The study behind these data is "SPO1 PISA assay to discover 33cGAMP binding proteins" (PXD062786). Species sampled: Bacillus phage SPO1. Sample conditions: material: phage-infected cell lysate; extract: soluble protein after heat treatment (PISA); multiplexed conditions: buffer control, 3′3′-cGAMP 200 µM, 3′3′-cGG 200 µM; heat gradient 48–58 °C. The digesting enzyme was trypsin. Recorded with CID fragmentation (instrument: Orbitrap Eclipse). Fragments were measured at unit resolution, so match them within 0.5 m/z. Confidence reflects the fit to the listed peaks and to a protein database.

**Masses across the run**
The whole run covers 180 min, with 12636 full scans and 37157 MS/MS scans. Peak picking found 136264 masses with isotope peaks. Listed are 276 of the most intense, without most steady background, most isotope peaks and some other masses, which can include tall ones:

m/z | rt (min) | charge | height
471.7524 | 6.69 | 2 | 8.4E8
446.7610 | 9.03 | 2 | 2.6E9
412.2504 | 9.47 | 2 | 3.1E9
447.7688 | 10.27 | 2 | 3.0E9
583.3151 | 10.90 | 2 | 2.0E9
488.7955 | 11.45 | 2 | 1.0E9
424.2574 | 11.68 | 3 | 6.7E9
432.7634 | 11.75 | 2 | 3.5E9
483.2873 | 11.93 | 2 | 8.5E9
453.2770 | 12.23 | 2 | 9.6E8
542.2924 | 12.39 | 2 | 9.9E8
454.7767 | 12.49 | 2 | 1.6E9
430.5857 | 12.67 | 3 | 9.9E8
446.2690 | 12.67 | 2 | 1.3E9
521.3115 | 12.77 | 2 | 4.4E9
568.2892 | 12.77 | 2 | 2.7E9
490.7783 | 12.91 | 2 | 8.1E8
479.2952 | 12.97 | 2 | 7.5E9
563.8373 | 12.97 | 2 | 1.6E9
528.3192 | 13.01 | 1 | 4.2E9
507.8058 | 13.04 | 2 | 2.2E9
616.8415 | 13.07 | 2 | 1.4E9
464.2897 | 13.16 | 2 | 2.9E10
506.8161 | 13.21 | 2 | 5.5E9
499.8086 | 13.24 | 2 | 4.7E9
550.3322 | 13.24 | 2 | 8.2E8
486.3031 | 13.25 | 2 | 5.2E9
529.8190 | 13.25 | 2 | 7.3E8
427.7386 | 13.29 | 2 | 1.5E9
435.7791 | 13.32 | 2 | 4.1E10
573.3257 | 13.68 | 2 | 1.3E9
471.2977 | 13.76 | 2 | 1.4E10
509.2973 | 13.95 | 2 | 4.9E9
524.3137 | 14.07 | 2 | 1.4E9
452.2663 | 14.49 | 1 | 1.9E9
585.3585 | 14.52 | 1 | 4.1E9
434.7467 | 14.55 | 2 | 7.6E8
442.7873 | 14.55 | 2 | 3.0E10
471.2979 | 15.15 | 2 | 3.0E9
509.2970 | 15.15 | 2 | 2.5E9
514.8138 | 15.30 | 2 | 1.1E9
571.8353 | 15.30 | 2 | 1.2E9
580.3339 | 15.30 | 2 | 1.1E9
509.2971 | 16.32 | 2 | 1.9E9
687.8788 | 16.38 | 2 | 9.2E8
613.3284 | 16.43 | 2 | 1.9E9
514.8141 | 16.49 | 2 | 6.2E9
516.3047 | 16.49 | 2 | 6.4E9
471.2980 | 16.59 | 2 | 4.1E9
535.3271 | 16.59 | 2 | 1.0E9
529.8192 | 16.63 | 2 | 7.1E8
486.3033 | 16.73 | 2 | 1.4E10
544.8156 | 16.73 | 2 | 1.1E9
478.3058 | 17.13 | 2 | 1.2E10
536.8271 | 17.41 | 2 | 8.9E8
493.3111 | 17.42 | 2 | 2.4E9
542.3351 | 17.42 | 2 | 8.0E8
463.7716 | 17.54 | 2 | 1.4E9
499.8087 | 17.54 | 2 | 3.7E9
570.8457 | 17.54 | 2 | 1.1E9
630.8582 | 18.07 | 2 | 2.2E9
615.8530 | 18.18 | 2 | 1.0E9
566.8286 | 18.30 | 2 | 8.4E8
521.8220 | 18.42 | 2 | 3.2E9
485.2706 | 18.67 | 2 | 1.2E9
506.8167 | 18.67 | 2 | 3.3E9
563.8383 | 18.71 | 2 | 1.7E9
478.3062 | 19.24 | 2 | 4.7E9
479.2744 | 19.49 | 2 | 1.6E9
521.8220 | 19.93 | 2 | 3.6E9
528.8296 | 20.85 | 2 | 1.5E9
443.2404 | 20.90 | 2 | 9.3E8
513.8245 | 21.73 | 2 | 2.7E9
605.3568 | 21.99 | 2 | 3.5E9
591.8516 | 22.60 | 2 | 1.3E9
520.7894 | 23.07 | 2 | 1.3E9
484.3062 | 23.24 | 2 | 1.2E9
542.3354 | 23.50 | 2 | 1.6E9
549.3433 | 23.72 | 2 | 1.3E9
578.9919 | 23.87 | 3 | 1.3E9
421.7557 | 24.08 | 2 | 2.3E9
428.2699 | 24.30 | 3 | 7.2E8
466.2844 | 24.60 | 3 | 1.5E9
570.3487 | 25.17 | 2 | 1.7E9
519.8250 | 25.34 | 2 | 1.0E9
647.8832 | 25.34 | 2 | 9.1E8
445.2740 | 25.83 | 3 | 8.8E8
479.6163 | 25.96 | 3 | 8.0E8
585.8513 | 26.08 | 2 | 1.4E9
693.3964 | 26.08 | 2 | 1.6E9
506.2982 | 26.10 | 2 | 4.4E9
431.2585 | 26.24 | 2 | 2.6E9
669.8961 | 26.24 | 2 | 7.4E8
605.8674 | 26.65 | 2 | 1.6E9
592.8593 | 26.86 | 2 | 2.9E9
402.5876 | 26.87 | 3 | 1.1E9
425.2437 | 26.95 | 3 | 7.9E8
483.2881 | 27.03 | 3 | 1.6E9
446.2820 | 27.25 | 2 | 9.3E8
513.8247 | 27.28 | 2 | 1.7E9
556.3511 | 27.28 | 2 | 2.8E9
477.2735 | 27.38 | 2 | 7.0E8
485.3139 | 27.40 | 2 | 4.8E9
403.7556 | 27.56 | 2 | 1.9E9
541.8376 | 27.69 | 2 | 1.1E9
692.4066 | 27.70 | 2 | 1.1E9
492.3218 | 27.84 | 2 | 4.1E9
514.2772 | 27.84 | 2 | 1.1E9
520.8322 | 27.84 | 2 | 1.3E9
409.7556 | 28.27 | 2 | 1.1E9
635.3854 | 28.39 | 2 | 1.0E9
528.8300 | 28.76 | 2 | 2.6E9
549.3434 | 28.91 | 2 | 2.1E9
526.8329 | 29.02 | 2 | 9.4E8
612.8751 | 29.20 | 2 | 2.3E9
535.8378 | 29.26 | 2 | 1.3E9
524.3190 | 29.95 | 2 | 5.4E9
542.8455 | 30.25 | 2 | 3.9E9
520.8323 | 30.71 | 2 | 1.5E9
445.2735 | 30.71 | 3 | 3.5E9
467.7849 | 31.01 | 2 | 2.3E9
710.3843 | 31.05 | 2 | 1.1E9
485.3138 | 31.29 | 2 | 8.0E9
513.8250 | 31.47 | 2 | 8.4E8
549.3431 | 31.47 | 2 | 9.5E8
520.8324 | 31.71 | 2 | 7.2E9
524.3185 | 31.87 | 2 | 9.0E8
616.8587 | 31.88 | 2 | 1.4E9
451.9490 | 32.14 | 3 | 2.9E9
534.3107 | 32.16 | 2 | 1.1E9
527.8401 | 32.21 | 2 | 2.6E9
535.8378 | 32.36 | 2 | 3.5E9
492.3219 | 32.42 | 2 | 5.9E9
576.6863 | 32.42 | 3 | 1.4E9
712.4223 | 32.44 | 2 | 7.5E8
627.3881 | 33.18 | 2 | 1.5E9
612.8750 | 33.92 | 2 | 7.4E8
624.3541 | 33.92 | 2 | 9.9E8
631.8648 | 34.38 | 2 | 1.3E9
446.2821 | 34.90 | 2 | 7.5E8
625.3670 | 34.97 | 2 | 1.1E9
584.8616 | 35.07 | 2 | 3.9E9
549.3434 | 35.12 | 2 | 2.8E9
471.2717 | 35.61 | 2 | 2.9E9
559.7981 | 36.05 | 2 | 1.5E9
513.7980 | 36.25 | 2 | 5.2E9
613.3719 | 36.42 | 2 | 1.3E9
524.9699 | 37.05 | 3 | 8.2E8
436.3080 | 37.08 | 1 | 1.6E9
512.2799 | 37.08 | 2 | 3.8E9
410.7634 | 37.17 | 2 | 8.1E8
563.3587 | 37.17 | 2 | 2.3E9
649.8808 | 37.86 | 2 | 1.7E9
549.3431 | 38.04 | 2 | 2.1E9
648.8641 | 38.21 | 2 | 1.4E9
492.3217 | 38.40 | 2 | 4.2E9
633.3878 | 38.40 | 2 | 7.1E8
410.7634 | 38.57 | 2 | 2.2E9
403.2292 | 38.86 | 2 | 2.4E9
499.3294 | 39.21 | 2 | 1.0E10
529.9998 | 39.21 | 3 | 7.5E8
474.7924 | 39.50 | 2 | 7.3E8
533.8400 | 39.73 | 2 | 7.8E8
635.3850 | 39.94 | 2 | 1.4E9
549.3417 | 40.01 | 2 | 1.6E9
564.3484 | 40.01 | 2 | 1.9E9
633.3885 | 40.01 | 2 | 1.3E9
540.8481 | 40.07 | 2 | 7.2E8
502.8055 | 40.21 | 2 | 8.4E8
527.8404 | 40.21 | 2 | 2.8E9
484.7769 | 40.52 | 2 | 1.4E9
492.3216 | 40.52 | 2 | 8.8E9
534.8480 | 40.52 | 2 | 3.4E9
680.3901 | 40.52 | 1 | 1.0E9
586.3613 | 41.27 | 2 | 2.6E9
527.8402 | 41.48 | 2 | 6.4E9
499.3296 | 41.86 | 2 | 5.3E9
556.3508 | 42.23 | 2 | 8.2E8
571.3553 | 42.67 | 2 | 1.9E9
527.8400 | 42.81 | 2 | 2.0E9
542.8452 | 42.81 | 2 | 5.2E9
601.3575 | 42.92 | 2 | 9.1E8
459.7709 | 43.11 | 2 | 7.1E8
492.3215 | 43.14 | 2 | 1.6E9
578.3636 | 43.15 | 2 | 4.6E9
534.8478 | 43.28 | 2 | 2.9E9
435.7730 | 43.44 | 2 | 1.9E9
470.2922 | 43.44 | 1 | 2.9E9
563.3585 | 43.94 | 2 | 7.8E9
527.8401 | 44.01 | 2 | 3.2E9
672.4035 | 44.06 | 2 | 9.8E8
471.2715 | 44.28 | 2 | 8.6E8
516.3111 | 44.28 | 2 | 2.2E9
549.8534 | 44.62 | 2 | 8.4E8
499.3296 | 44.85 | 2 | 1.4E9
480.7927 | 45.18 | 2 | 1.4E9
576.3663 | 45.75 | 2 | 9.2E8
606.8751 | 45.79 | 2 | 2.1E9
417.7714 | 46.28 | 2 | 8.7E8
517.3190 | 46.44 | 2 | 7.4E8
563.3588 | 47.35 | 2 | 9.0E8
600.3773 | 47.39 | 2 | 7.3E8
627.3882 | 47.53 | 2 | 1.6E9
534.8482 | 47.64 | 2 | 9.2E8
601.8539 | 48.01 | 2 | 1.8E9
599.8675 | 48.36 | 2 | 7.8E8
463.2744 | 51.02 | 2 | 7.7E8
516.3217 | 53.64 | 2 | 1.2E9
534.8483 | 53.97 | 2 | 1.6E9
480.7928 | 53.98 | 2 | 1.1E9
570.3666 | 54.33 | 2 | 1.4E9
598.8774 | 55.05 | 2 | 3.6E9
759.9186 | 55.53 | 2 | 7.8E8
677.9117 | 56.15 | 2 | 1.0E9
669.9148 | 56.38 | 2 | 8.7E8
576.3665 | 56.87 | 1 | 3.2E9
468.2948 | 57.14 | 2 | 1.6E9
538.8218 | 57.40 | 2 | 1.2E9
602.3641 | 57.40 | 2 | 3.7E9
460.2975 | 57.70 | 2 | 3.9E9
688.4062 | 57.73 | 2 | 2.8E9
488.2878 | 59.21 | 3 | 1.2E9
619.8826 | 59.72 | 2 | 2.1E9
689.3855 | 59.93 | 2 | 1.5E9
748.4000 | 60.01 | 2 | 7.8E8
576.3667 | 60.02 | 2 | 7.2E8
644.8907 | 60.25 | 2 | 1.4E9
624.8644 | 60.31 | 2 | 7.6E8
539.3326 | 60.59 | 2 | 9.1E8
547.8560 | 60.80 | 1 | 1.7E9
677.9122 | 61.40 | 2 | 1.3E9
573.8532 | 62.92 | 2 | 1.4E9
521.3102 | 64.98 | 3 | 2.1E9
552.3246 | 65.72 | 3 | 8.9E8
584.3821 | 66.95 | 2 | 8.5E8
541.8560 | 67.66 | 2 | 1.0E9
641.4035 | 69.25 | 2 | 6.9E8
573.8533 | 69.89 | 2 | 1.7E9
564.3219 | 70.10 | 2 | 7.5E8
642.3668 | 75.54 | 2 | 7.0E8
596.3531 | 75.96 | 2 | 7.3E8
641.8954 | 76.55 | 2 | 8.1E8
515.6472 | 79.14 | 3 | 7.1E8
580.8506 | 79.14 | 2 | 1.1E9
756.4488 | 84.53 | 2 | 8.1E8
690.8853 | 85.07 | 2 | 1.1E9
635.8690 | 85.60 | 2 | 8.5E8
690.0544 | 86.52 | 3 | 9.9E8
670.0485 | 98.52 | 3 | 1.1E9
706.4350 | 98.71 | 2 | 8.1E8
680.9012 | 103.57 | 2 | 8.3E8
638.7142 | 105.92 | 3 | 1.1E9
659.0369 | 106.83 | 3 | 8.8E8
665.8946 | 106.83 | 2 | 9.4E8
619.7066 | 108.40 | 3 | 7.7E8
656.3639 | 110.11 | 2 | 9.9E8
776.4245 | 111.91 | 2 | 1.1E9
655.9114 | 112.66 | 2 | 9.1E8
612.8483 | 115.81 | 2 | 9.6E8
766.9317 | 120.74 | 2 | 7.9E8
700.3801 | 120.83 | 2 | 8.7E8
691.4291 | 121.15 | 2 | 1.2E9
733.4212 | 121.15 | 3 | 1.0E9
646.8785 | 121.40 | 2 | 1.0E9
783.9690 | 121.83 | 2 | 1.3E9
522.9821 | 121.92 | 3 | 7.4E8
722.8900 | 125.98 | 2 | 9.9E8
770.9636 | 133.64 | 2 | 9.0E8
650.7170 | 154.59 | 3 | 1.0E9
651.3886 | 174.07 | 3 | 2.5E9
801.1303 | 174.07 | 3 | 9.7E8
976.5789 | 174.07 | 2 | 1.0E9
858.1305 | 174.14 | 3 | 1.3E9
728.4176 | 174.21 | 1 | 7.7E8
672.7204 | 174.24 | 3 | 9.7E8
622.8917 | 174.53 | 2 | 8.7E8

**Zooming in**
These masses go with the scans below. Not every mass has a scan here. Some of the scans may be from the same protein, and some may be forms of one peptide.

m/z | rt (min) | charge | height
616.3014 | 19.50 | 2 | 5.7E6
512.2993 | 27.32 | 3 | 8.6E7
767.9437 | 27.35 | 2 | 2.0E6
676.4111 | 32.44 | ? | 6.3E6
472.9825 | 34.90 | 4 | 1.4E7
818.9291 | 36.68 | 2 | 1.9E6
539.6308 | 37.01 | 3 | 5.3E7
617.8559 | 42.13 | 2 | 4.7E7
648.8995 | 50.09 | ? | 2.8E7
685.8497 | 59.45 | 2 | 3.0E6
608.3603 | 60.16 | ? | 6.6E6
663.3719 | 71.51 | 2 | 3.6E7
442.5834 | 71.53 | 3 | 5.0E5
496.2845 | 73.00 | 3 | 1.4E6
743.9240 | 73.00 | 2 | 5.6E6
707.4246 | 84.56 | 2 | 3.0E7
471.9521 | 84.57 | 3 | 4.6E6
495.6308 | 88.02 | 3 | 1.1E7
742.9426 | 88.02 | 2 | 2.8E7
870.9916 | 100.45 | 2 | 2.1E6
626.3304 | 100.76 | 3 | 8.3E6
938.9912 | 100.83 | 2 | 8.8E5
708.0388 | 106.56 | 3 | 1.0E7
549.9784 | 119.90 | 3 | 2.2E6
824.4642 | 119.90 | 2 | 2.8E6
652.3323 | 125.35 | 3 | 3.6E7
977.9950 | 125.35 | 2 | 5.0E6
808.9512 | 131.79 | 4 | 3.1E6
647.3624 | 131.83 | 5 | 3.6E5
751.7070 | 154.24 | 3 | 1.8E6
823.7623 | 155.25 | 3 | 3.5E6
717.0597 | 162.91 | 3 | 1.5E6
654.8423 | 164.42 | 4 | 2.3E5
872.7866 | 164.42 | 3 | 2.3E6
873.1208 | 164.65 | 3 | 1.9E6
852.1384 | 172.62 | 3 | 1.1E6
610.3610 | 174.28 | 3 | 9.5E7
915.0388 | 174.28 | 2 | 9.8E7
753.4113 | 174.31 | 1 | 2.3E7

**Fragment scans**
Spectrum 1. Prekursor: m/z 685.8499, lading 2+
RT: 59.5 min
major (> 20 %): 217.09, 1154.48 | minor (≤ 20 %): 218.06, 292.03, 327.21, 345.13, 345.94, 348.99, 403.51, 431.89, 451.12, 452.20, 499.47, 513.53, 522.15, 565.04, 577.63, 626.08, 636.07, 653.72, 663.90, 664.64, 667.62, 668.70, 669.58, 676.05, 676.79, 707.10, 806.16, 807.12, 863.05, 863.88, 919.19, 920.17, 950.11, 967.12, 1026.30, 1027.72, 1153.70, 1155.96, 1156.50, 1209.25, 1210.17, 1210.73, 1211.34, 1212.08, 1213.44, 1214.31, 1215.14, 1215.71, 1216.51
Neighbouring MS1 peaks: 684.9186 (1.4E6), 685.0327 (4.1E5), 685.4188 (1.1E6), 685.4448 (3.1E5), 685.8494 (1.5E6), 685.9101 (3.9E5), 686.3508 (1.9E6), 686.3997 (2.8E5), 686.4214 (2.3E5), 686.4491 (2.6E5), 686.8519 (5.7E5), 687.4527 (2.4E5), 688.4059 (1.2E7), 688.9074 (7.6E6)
Possible identities:
1) (tmtpro)-M(ox)PSAVGYQPT: 99%
Explained peaks: 217.09 (y(2)), 345.13 (y(3)), 452.20 (b(1)), 565.04 (y(5)), 663.90 (y(6)), 676.79 (precursor-H2O++), 707.10 (b(4)), 806.16 (b(5)), 807.12 (b(5) isotope), 863.05 (b(6)), 863.88 (b(6) isotope), 919.19 (y(9)), 920.17 (y(9) isotope), 1026.30 (b(7)), 1154.48 (b(8))

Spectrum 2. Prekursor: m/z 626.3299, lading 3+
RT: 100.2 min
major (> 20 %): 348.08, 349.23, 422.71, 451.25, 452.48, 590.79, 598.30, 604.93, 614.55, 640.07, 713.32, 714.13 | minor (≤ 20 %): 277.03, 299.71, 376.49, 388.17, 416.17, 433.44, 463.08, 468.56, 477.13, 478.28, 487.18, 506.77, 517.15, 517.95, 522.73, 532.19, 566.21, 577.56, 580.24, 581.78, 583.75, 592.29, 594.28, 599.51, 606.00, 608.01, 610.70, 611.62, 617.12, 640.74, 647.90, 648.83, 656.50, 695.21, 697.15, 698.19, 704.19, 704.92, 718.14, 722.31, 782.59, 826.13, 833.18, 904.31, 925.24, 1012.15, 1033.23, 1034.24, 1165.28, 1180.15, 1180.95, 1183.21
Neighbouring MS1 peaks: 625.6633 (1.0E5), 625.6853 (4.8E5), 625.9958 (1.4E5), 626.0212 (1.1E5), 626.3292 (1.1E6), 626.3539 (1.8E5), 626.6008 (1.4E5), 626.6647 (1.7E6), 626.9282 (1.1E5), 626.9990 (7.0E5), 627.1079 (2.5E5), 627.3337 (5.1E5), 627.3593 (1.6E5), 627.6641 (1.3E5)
Possible identities:
1) (tmtpro)-QVWDAEM(ox)VM(ox)K(tmtpro): 99%
Explained peaks: 299.71 (y(2)++), 349.23 (y(3)++), 422.71 (y(4)++), 451.25 (y(1)), 487.18 (y(5)++), 517.15 (b(6)++), 522.73 (y(6)++), 532.19 (b(2)), 581.78 (b(7)-H2O++), 590.79 (b(7)++), 598.30 (y(2)), 640.07 (b(8)++), 697.15 (y(3)), 698.19 (y(3) isotope), 718.14 (b(3)), 833.18 (b(4)), 904.31 (b(5)), 1033.23 (b(6)), 1034.24 (b(6) isotope)

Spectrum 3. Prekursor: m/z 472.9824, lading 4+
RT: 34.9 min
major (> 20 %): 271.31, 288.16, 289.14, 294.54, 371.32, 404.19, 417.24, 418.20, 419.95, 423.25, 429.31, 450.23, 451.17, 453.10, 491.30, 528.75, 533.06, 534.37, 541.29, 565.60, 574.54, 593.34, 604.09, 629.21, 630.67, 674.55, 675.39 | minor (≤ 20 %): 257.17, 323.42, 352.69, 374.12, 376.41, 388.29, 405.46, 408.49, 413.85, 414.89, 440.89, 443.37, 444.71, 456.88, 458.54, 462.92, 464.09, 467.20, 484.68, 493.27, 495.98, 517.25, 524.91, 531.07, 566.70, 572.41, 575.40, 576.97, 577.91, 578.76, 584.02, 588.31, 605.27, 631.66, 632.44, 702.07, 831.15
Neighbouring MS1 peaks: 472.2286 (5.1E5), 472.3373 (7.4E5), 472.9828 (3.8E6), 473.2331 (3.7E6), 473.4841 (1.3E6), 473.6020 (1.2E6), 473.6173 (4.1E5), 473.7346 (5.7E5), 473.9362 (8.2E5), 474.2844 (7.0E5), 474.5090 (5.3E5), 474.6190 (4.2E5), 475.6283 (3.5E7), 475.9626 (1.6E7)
Possible identities:
1) (tmtpro)-VHYEDISHADENR: 99%
Explained peaks: 271.31 (b(2)++), 289.14 (y(2)), 371.32 (y(6)++), 404.19 (b(1)), 414.89 (y(7)++), 417.24 (b(4)++), 418.20 (y(3)), 429.31 (b(8)+++), 491.30 (b(10)+++), 528.75 (y(9)++), 533.06 (y(4)), 534.37 (b(11)+++), 541.29 (b(2)), 593.34 (y(10)++), 604.09 (y(5)), 605.27 (y(5) isotope), 674.55 (y(11)++)

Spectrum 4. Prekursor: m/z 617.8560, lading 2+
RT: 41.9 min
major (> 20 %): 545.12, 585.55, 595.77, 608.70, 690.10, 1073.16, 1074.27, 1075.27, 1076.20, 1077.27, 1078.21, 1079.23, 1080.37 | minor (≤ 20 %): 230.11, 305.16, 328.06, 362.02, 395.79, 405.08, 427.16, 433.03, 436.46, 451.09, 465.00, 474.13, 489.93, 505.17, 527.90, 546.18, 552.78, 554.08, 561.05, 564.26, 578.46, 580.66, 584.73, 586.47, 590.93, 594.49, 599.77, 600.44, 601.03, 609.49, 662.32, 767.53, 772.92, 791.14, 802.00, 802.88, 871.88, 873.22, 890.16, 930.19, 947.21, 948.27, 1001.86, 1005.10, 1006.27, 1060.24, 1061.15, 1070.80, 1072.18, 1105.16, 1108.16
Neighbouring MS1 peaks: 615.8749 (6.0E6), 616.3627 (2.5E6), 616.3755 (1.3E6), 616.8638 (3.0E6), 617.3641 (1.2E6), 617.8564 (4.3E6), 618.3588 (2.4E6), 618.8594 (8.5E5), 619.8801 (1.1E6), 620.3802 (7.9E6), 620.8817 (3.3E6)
Possible identities:
1) (tmtpro)-GAGAETVGLR: 99%
Explained peaks: 362.02 (b(1)), 405.08 (a(2)), 433.03 (b(2)), 489.93 (b(3)), 545.12 (y(5)), 546.18 (y(5) isotope), 561.05 (b(4)), 608.70 (precursor-H2O++), 690.10 (b(5)), 791.14 (b(6)), 873.22 (y(9)), 890.16 (b(7)), 947.21 (b(8)), 948.27 (b(8) isotope), 1060.24 (b(9)), 1061.15 (b(9) isotope)

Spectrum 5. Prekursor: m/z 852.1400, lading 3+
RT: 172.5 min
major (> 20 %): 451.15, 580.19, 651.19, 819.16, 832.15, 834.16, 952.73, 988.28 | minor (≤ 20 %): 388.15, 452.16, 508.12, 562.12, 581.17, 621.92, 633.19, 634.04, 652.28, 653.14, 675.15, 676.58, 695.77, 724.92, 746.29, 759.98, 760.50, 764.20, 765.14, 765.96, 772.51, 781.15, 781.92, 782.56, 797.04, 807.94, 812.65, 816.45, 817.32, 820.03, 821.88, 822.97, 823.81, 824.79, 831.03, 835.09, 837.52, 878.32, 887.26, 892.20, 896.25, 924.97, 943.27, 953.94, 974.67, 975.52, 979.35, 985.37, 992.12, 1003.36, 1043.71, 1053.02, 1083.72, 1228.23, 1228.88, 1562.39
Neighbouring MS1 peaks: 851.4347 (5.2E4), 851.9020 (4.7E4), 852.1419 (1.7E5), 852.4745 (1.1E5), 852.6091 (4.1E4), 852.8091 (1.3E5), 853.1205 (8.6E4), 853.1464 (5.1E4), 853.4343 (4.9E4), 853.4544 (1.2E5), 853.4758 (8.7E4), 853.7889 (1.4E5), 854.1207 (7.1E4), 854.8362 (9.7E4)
Possible identities:
1) (tmtpro)-M(ox)QGQLLDNEVLTQIAEK(tmtpro): 99%
Explained peaks: 451.15 (y(1)), 580.19 (y(2) or b(2)), 633.19 (y(3)-H2O), 651.19 (y(3)), 652.28 (y(3) isotope), 675.15 (b(9)++), 724.92 (y(10)++ or b(10)++), 746.29 (y(4)-H2O), 764.20 (y(4)), 781.15 (b(11)++), 822.97 (b(12)-H2O++), 832.15 (b(12)++), 878.32 (b(5)), 896.25 (b(13)++), 952.73 (b(14)++), 988.28 (y(15)++ or b(15)++), 1053.02 (b(16)++)

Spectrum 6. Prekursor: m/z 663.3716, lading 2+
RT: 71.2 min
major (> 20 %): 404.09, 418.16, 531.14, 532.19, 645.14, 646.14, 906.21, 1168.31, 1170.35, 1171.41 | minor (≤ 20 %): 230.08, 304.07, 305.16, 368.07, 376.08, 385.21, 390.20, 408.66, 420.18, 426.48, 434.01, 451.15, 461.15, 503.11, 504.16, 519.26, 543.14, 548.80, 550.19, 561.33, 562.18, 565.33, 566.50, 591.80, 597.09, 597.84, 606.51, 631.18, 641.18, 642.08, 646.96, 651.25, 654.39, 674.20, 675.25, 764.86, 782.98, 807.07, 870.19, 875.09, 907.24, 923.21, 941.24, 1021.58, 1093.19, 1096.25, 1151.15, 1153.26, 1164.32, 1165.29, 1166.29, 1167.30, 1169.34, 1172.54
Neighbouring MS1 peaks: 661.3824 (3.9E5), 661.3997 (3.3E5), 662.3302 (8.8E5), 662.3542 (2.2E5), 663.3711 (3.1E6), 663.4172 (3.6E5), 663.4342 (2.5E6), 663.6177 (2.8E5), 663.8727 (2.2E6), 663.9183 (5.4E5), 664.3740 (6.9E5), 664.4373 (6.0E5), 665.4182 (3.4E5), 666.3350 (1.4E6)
Possible identities:
1) (tmtpro)-DVTYSAPLR: 90%
Explained peaks: 368.07 (y(3)-NH3), 385.21 (y(3)), 404.09 (y(7)++), 420.18 (b(1)), 519.26 (b(2)), 543.14 (y(5)), 654.39 (precursor-H2O++), 870.19 (b(5)), 906.21 (y(8)), 907.24 (y(8) isotope), 923.21 (b(6)-H2O), 941.24 (b(6))

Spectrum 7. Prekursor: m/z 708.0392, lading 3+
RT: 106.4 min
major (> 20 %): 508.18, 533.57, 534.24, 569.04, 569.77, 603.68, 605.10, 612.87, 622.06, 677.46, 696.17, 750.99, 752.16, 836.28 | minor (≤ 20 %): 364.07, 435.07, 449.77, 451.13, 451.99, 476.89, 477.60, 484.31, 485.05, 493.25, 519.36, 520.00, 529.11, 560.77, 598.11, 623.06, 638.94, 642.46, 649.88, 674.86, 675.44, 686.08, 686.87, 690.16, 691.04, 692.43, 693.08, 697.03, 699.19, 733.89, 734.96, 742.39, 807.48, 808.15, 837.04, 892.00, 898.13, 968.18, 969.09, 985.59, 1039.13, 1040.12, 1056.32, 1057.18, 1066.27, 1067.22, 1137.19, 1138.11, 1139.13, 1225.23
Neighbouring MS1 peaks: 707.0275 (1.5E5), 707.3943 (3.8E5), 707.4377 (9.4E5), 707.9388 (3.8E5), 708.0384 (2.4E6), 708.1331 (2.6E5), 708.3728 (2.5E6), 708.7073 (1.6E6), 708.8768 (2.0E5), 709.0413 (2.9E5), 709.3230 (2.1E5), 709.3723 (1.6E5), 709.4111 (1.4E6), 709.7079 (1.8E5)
Possible identities:
1) (tmtpro)-EAGYNNIASFENGK(tmtpro): 99%
Explained peaks: 449.77 (y(5)++), 451.13 (y(1)), 451.99 (y(1) isotope), 493.25 (y(6)++), 508.18 (y(2)), 529.11 (y(7)++), 533.57 (b(7)++), 569.04 (b(8)++), 603.68 (b(9)-H2O++), 605.10 (y(3)-NH3), 612.87 (b(9)++), 622.06 (y(3)), 623.06 (y(3) isotope), 677.46 (b(10)-H2O++), 686.08 (b(10)++), 690.16 (y(10)-H2O++), 699.19 (y(10)++), 750.99 (y(4) or b(11)++), 808.15 (b(12)++), 898.13 (y(5)), 968.18 (y(6)-NH3), 1056.32 (y(7)), 1066.27 (b(7)), 1137.19 (b(8)), 1138.11 (b(8) isotope)

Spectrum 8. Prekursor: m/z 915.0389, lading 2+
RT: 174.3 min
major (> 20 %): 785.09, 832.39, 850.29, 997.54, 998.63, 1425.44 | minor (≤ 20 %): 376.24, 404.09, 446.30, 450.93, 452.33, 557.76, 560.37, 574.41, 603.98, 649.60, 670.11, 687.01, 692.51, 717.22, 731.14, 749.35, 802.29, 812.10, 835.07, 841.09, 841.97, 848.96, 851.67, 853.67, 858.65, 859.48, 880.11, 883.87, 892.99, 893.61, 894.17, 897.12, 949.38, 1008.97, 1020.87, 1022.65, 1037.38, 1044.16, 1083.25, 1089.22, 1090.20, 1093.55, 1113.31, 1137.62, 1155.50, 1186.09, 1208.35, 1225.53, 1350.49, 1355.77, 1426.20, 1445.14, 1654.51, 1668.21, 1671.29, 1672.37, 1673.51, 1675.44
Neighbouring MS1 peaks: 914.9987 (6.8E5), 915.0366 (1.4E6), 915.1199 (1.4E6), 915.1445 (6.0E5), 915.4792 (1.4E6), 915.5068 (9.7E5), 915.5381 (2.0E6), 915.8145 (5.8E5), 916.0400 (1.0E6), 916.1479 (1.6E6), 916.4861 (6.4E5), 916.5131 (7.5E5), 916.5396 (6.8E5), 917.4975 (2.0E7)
Possible identities:
1) (tmtpro)-VAELDPDLIIISAR: 99%
Explained peaks: 376.24 (a(1)), 404.09 (b(1)), 446.30 (y(4)), 450.93 (y(8)++), 603.98 (b(3)), 717.22 (b(4)), 832.39 (b(5)), 997.54 (y(9)), 998.63 (y(9) isotope), 1225.53 (y(11)), 1355.77 (a(10)), 1425.44 (y(13))

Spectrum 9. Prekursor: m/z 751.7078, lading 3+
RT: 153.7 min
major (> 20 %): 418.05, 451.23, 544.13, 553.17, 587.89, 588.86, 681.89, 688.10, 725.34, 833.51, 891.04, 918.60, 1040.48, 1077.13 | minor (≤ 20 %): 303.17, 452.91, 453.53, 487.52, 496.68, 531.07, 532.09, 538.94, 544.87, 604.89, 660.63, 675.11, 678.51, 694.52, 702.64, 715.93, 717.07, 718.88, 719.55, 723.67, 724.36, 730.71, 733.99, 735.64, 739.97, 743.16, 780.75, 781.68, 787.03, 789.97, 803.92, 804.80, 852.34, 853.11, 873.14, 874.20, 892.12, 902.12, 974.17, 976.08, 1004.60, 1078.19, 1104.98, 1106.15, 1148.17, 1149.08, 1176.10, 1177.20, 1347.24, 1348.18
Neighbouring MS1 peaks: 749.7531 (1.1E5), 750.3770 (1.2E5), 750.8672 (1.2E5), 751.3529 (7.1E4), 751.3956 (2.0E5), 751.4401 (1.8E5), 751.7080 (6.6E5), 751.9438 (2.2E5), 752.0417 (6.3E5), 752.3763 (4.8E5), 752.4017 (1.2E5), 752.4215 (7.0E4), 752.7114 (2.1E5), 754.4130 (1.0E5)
Possible identities:
1) (tmtpro)-M(ox)GPLDASIAWSESGLDGAR: 99%
Explained peaks: 418.05 (y(4)), 531.07 (y(5)), 532.09 (y(5) isotope), 538.94 (y(10)++), 553.17 (b(8)++), 587.89 (y(6)), 588.86 (b(9)++), 675.11 (y(7)), 681.89 (b(10)++), 725.34 (b(11)++), 780.75 (b(12)-H2O++), 787.03 (y(8)-NH3), 789.97 (b(12)++), 803.92 (y(8)), 804.80 (y(8) isotope), 833.51 (b(13)++), 873.14 (y(17)++ or y(9)-H2O), 891.04 (y(9)), 892.12 (y(9) isotope), 918.60 (b(15)++), 974.17 (b(7)-H2O), 976.08 (b(16)++), 1040.48 (b(18)++), 1077.13 (y(10)), 1078.19 (y(10) isotope), 1148.17 (y(11)), 1348.18 (y(13))

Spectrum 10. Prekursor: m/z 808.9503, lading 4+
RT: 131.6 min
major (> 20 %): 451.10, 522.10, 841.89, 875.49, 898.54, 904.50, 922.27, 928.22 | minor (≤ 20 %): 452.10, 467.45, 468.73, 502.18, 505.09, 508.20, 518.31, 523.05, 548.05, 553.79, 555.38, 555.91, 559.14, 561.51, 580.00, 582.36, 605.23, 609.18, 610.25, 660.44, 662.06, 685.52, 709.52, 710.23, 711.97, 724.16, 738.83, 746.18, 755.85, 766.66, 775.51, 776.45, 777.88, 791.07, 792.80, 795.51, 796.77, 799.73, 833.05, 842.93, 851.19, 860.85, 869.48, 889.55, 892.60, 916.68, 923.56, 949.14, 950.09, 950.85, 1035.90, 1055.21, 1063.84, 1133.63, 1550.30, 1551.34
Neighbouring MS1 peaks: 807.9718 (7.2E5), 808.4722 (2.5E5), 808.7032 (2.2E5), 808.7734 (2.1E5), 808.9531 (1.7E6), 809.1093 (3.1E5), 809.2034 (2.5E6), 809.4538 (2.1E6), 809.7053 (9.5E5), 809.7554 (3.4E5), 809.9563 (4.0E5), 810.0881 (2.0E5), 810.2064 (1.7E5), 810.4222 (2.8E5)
Possible identities:
1) (tmtpro)-LYAGAGVVAGSK(tmtpro)PEDELQETSAK(tmtpro): 99%
Explained peaks: 451.10 (y(1)), 452.10 (y(1) isotope), 468.73 (b(7)++), 505.09 (y(2)-NH3), 518.31 (b(8)++), 522.10 (y(2)), 523.05 (y(2) isotope), 553.79 (b(9)++), 605.23 (y(8)++), 609.18 (y(3)), 610.25 (y(3) isotope), 710.23 (y(4)), 775.51 (y(11)++), 833.05 (b(12)-H2O++), 841.89 (b(12)++), 1063.84 (y(14)++), 1133.63 (b(17)++)

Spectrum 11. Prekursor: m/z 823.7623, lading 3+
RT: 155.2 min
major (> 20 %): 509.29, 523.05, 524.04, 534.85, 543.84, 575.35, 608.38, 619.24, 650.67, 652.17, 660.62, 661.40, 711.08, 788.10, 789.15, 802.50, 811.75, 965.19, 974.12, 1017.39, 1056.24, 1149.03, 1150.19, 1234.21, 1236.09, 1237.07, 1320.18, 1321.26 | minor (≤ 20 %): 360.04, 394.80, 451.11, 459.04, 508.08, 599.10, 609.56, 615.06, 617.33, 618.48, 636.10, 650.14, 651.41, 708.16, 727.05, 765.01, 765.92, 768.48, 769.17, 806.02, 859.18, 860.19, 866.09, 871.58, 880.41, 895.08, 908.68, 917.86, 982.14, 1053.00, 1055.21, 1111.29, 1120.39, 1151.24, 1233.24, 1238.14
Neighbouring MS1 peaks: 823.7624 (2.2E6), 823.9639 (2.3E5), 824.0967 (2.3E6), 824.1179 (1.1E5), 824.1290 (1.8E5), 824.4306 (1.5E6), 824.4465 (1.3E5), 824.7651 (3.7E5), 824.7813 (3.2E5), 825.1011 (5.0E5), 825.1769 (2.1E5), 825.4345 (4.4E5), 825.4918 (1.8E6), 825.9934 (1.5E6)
Possible identities:
1) (tmtpro)-LGSLLAGTSESPGETEIYQGR: 99%
Explained peaks: 360.04 (y(3)), 509.29 (b(8)++), 523.05 (y(4)), 524.04 (y(4) isotope), 575.35 (y(10)++), 608.38 (b(10)-H2O++), 617.33 (b(10)++), 618.48 (y(11)++), 636.10 (y(5)), 660.62 (b(11)++), 727.05 (y(13)++), 765.01 (y(6)), 788.10 (b(5)), 802.50 (b(14)++), 806.02 (y(15)++), 859.18 (b(6)), 866.09 (y(7)), 974.12 (b(17)++), 1017.39 (b(8)), 1055.21 (b(18)++), 1236.09 (y(11))

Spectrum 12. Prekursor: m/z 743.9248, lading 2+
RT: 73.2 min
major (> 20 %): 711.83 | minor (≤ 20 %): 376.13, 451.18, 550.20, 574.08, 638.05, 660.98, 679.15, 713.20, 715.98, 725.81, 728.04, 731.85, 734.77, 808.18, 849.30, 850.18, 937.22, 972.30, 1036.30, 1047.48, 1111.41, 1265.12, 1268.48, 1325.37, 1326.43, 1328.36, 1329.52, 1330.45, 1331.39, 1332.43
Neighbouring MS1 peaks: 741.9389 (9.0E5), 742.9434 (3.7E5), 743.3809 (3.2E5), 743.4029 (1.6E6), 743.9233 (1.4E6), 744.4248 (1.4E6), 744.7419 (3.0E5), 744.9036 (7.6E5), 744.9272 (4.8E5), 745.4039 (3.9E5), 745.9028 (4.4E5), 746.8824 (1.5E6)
Possible identities:
1) (tmtpro)-AM(ox)DGIEVK(tmtpro): 99%
Explained peaks: 451.18 (y(1)), 550.20 (y(2)), 638.05 (b(3)), 679.15 (y(3)), 734.77 (precursor-H2O++), 808.18 (b(5)), 849.30 (y(5)), 850.18 (y(5) isotope), 937.22 (b(6)), 1036.30 (b(7))

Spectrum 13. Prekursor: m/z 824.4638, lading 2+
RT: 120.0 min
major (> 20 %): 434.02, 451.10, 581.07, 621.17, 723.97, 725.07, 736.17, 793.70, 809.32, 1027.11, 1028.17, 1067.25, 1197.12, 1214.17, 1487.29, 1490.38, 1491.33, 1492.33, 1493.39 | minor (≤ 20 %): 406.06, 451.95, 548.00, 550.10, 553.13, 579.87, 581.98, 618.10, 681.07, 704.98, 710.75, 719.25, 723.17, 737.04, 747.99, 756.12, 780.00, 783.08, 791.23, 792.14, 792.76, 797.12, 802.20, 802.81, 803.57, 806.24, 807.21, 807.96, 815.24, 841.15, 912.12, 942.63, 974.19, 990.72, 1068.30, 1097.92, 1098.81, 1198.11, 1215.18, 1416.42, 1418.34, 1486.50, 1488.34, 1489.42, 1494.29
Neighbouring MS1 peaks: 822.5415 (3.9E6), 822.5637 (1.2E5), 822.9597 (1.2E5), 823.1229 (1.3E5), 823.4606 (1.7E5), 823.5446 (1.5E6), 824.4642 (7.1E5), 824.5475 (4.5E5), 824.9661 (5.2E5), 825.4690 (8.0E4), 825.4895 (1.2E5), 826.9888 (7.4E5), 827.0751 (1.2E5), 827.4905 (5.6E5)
Possible identities:
1) (tmtpro)-EFPYADAVK(tmtpro): 99%
Explained peaks: 406.06 (a(1)), 434.02 (b(1)), 451.10 (y(1)), 451.95 (y(1) isotope), 550.10 (y(2)), 553.13 (a(2)), 581.07 (b(2)), 581.98 (b(2) isotope), 621.17 (y(3)), 719.25 (y(4)-NH3), 736.17 (y(4)), 737.04 (y(4) isotope), 807.21 (y(5)), 815.24 (precursor-H2O++), 841.15 (b(4)), 912.12 (b(5)), 1027.11 (b(6)), 1028.17 (b(6) isotope), 1067.25 (y(7)), 1068.30 (y(7) isotope)

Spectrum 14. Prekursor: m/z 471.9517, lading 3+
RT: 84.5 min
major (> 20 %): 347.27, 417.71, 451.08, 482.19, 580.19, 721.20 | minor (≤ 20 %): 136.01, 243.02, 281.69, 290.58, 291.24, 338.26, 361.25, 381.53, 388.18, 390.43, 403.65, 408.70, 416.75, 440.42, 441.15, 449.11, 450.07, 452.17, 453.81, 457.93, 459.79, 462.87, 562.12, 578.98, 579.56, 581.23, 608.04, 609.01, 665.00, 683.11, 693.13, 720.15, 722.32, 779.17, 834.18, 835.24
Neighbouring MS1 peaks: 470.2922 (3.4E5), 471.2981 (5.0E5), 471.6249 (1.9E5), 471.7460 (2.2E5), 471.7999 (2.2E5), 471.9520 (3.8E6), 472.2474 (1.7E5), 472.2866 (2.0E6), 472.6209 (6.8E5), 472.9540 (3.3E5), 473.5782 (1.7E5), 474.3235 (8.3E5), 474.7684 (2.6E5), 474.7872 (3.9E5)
Possible identities:
1) (tmtpro)-SSELLEK(tmtpro): 95%
Explained peaks: 281.69 (y(2)-H2O++), 290.58 (y(2)++), 347.27 (y(3)++), 361.25 (b(4)++), 403.65 (y(4)++), 417.71 (b(5)++), 451.08 (y(1)), 452.17 (y(1) isotope), 482.19 (b(6)++), 562.12 (y(2)-H2O), 580.19 (y(2)), 581.23 (y(2) isotope), 608.04 (b(3)), 609.01 (b(3) isotope), 693.13 (y(3)), 721.20 (b(4)), 722.32 (b(4) isotope), 834.18 (b(5)), 835.24 (b(5) isotope)

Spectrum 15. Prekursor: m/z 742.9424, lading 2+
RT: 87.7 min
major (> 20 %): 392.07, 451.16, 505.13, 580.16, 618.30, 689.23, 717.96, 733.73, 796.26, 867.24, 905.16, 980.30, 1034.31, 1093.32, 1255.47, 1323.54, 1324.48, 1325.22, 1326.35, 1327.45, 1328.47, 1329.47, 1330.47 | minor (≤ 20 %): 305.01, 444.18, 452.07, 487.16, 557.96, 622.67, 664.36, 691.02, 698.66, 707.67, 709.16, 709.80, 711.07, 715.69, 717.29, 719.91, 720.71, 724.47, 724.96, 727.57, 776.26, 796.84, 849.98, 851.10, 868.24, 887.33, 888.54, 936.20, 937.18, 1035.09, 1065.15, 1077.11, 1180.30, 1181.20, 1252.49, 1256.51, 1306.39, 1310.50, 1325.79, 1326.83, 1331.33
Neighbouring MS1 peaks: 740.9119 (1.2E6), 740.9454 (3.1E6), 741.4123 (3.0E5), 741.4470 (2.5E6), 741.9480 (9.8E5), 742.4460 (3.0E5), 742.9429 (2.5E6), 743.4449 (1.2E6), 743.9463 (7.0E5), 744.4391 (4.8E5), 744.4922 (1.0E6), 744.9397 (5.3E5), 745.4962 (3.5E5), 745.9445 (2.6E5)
Possible identities:
1) (tmtpro)-SLLASEEK(tmtpro): 99%
Explained peaks: 392.07 (b(1)), 451.16 (y(1)), 452.07 (y(1) isotope), 487.16 (b(2)-H2O), 505.13 (b(2)), 580.16 (y(2)), 618.30 (b(3)), 689.23 (b(4)), 709.16 (y(3)), 733.73 (precursor-H2O++), 776.26 (b(5)), 796.26 (y(4)), 867.24 (y(5)), 868.24 (y(5) isotope), 887.33 (b(6)-H2O), 980.30 (y(6)), 1034.31 (b(7)), 1093.32 (y(7))

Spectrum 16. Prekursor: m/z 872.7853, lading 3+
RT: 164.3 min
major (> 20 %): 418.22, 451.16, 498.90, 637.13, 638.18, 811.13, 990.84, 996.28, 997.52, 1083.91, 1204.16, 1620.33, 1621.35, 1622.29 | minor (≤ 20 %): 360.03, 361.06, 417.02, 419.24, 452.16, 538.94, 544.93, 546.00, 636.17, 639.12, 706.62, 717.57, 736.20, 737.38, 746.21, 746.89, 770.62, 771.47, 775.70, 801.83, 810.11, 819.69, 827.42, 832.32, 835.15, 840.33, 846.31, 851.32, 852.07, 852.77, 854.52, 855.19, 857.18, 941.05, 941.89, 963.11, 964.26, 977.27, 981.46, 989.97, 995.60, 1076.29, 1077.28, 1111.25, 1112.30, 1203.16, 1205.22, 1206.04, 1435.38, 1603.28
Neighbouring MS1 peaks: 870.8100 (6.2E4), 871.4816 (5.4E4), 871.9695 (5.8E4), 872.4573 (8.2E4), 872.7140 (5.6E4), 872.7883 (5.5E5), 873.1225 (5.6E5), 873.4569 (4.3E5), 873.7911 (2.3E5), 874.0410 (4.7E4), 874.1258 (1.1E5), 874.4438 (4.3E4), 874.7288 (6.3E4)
Possible identities:
1) (tmtpro)-LPSDM(ox)VIQDDGEPYVWK(tmtpro): 99%
Explained peaks: 418.22 (b(1)), 419.24 (b(1) isotope), 451.16 (y(1)), 452.16 (y(1) isotope), 498.90 (y(5)++), 538.94 (b(7)++), 637.13 (y(2)), 638.18 (y(2) isotope), 706.62 (y(9)++), 717.57 (b(10)++), 736.20 (y(3)), 737.38 (y(3) isotope), 746.21 (b(11)++), 770.62 (y(10)++), 801.83 (b(12)-H2O++), 811.13 (b(12)++), 827.42 (y(11)++), 846.31 (b(5)-H2O), 941.05 (b(14)++), 963.11 (b(6)), 981.46 (b(15)-H2O++), 990.84 (b(15)++), 996.28 (y(5)), 1076.29 (b(7)), 1077.28 (b(7) isotope), 1083.91 (b(16)++), 1204.16 (b(8)), 1205.22 (b(8) isotope), 1620.33 (b(12))

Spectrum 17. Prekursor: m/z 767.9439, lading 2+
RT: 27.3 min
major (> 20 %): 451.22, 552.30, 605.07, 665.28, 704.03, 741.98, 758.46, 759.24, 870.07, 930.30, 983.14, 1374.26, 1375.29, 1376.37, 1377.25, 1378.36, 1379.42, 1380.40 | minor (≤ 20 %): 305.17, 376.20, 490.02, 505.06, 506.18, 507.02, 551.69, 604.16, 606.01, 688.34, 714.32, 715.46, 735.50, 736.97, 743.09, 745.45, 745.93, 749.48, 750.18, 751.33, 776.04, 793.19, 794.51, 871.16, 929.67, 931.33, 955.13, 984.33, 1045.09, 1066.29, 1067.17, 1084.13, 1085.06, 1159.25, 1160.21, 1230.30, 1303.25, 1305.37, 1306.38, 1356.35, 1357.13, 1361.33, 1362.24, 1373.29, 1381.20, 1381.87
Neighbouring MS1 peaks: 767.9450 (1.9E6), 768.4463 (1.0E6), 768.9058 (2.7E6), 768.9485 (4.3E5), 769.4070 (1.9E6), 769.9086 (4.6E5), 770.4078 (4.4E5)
Possible identities:
1) (tmtpro)-ANDHQITK(tmtpro): 99%
Explained peaks: 376.20 (b(1)), 451.22 (y(1)), 490.02 (b(2)), 552.30 (y(2)), 605.07 (b(3)), 606.01 (b(3) isotope), 665.28 (y(3)), 741.98 (b(4)), 743.09 (b(4) isotope), 758.46 (precursor-H2O++), 793.19 (y(4)), 870.07 (b(5)), 871.16 (b(5) isotope), 930.30 (y(5)), 931.33 (y(5) isotope), 983.14 (b(6)), 984.33 (b(6) isotope), 1066.29 (b(7)-H2O), 1067.17 (b(7)-NH3), 1084.13 (b(7)), 1085.06 (b(7) isotope), 1159.25 (y(7)), 1160.21 (y(7) isotope)

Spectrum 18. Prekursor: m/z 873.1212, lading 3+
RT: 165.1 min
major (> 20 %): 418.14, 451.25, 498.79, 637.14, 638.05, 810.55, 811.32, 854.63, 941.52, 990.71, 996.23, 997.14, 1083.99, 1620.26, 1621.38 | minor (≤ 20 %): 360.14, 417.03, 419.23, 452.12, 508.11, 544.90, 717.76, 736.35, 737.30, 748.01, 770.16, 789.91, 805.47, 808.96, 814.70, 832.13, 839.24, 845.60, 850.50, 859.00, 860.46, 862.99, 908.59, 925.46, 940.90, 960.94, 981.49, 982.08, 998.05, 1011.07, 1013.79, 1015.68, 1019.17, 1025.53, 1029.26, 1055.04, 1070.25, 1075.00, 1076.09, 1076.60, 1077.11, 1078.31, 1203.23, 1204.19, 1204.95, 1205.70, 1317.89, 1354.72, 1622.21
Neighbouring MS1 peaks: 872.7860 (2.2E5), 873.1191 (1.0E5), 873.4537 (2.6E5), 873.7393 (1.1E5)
Possible identities:
1) (tmtpro)-LPSDM(ox)VIQDDGEPYVWK(tmtpro) isolated at M+1: 90%
2) (tmtpro)-LPSDM(ox)VIQ(deam)DDGEPYVWK(tmtpro): 5%
Deamidation and a 13C precursor both add about 1 Da.
Explained peaks, assuming the first: 418.14 (b(1)), 419.23 (b(1) isotope), 451.25 (y(1)), 452.12 (y(1) isotope), 498.79 (y(5)++), 637.14 (y(2)), 638.05 (y(2) isotope), 717.76 (b(10)++), 736.35 (y(3)), 810.55 (b(12)++), 850.50 (b(13)-H2O++), 940.90 (b(14)++), 981.49 (b(15)-H2O++), 990.71 (b(15)++), 996.23 (y(5)), 997.14 (y(5) isotope), 1076.60 (b(7)), 1083.99 (b(16)++)

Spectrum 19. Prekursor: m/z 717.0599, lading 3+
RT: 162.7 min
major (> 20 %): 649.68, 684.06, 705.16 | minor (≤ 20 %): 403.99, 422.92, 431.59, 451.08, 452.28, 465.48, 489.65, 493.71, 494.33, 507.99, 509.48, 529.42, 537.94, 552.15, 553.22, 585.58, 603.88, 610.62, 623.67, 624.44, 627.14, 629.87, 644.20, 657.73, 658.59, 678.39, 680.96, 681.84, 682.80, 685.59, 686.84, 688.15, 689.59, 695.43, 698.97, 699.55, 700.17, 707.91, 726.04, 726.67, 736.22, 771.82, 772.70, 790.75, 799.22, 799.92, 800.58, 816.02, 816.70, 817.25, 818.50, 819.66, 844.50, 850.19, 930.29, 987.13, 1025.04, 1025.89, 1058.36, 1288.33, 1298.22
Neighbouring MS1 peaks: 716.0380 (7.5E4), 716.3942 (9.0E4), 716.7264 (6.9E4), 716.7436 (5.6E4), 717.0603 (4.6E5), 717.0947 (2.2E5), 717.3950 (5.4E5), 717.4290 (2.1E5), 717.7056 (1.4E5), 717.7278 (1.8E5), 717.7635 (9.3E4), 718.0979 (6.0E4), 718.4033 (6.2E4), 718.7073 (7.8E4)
Possible identities:
1) (tmtpro)-VLGLELGADDYM(ox)TK(tmtpro): 90%
Explained peaks: 403.99 (b(1)), 451.08 (y(1)), 493.71 (b(7)++), 552.15 (y(2)), 553.22 (y(2) isotope), 610.62 (y(8)++), 644.20 (b(10)++), 698.97 (y(3)), 799.22 (b(12)++), 816.70 (y(12)++), 850.19 (b(13)++)

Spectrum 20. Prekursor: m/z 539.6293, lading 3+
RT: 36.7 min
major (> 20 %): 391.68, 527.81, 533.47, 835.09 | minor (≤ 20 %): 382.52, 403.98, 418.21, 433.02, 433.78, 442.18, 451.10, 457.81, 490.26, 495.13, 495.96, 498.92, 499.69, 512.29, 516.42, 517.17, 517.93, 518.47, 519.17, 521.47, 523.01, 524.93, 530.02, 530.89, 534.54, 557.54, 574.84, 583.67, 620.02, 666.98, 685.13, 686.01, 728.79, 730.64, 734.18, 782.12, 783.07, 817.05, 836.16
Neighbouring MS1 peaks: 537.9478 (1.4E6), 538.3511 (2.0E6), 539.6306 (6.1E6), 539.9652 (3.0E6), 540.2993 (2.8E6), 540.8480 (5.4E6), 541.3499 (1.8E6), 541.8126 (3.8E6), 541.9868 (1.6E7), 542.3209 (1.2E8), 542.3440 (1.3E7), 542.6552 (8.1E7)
Possible identities:
1) (tmtpro)-SEVNTPM(ox)SK(tmtpro): 90%
Explained peaks: 391.68 (y(4)++), 418.21 (b(5)++), 442.18 (y(5)++), 451.10 (y(1)), 533.47 (precursor-H2O+++), 583.67 (b(8)++), 620.02 (b(3)), 685.13 (y(3)), 686.01 (y(3) isotope), 734.18 (b(4)), 782.12 (y(4)), 783.07 (y(4) isotope), 835.09 (b(5)), 836.16 (b(5) isotope)

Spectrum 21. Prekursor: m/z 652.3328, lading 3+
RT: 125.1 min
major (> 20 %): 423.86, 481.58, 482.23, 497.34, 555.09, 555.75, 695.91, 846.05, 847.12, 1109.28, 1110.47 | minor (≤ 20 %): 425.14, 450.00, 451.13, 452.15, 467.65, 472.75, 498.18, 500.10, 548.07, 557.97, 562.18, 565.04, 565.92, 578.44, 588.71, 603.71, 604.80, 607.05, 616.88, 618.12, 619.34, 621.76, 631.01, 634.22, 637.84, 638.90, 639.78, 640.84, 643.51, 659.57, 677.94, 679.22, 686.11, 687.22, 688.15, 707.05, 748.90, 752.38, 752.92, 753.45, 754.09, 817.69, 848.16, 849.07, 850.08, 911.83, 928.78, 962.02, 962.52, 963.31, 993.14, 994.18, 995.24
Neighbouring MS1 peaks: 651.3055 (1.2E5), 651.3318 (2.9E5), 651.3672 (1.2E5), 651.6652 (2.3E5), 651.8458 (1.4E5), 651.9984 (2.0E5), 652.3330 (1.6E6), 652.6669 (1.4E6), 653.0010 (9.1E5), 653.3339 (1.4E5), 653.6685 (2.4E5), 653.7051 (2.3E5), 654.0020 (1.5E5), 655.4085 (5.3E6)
Possible identities:
1) (tmtpro)-QTAEDIFPAIDQM(ox)R: 99%
Explained peaks: 423.86 (y(7)++), 425.14 (b(5)++), 450.00 (y(3)), 481.58 (b(6)++), 497.34 (y(8)++), 555.09 (b(7)++), 565.04 (y(4)), 565.92 (y(4) isotope), 603.71 (b(8)++), 677.94 (y(5)), 695.91 (b(10)++), 846.05 (y(7)), 849.07 (b(5)), 850.08 (b(5) isotope), 962.02 (b(6)), 993.14 (y(8)), 1109.28 (b(7))

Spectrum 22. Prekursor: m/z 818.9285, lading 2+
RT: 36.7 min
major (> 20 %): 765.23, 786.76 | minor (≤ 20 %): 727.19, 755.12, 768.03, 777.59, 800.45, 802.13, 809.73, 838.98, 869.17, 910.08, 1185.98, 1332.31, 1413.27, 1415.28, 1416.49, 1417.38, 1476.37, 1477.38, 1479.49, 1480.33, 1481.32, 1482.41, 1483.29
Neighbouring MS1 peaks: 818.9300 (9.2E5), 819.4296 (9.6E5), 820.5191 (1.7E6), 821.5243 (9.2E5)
Possible identities:
1) (tmtpro)-GM(diox)GSVAAM(ox)EK(tmtpro): 25%
Explained peaks: 768.03 (b(5))

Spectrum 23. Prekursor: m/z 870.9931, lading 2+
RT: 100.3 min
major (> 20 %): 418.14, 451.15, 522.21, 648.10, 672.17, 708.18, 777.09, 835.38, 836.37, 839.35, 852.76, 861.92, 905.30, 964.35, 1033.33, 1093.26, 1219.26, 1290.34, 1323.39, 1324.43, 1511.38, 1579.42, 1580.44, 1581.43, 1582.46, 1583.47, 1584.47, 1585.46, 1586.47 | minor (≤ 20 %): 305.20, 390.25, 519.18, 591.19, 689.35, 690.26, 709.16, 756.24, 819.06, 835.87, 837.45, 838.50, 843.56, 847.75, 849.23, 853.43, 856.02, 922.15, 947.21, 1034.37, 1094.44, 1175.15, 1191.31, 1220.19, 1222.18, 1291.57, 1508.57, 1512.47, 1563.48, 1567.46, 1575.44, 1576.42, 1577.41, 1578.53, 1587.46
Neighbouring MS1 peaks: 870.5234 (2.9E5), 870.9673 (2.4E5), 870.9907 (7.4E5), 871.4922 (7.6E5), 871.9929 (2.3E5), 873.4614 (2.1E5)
Possible identities:
1) (tmtpro)-LTEEQQWAK(tmtpro): 99%
Explained peaks: 390.25 (a(1)), 418.14 (b(1)), 451.15 (y(1)), 519.18 (b(2)), 522.21 (y(2)), 648.10 (b(3)), 708.18 (y(3)), 709.16 (y(3) isotope), 777.09 (b(4)), 836.37 (y(4)), 837.45 (y(4) isotope), 861.92 (precursor-H2O++), 905.30 (b(5)), 947.21 (y(5)-NH3), 964.35 (y(5)), 1033.33 (b(6)), 1034.37 (b(6) isotope), 1093.26 (y(6)), 1094.44 (y(6) isotope), 1219.26 (b(7)), 1220.19 (b(7) isotope), 1222.18 (y(7)), 1290.34 (b(8)), 1323.39 (y(8)), 1324.43 (y(8) isotope)

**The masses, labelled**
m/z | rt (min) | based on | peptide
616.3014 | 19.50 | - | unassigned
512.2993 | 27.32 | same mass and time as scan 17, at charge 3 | (tmtpro)-ANDHQITK(tmtpro)
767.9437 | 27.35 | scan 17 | (tmtpro)-ANDHQITK(tmtpro)
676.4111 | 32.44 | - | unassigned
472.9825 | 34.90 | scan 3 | (tmtpro)-VHYEDISHADENR
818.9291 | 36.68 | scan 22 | (tmtpro)-GM(diox)GSVAAM(ox)EK(tmtpro) (only a guess)
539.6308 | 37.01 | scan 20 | (tmtpro)-SEVNTPM(ox)SK(tmtpro)
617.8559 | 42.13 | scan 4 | (tmtpro)-GAGAETVGLR
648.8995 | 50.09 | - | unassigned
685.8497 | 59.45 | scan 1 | (tmtpro)-M(ox)PSAVGYQPT
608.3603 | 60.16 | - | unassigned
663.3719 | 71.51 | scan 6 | (tmtpro)-DVTYSAPLR
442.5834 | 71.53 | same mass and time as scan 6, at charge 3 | (tmtpro)-DVTYSAPLR
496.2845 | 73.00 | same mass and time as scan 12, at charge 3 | (tmtpro)-AM(ox)DGIEVK(tmtpro)
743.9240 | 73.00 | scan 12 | (tmtpro)-AM(ox)DGIEVK(tmtpro)
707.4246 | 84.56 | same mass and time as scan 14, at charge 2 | (tmtpro)-SSELLEK(tmtpro)
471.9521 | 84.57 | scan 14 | (tmtpro)-SSELLEK(tmtpro)
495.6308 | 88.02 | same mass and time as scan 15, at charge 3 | (tmtpro)-SLLASEEK(tmtpro)
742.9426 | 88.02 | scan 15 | (tmtpro)-SLLASEEK(tmtpro)
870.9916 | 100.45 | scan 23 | (tmtpro)-LTEEQQWAK(tmtpro)
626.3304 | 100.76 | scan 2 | (tmtpro)-QVWDAEM(ox)VM(ox)K(tmtpro)
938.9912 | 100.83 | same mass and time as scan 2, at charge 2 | (tmtpro)-QVWDAEM(ox)VM(ox)K(tmtpro)
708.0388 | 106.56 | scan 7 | (tmtpro)-EAGYNNIASFENGK(tmtpro)
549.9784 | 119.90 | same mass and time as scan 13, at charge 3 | (tmtpro)-EFPYADAVK(tmtpro)
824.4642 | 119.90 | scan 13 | (tmtpro)-EFPYADAVK(tmtpro)
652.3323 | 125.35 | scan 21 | (tmtpro)-QTAEDIFPAIDQM(ox)R
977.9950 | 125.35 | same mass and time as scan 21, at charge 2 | (tmtpro)-QTAEDIFPAIDQM(ox)R
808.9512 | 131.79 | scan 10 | (tmtpro)-LYAGAGVVAGSK(tmtpro)PEDELQETSAK(tmtpro)
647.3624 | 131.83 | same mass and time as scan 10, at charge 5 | (tmtpro)-LYAGAGVVAGSK(tmtpro)PEDELQETSAK(tmtpro)
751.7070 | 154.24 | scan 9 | (tmtpro)-M(ox)GPLDASIAWSESGLDGAR
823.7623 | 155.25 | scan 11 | (tmtpro)-LGSLLAGTSESPGETEIYQGR
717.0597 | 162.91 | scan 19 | (tmtpro)-VLGLELGADDYM(ox)TK(tmtpro)
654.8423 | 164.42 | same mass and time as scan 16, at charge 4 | (tmtpro)-LPSDM(ox)VIQDDGEPYVWK(tmtpro)
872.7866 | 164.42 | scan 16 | (tmtpro)-LPSDM(ox)VIQDDGEPYVWK(tmtpro)
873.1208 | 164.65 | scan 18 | (tmtpro)-LPSDM(ox)VIQDDGEPYVWK(tmtpro) isolated at M+1
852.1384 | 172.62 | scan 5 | (tmtpro)-M(ox)QGQLLDNEVLTQIAEK(tmtpro)
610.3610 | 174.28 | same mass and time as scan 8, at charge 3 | (tmtpro)-VAELDPDLIIISAR
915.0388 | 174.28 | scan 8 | (tmtpro)-VAELDPDLIIISAR
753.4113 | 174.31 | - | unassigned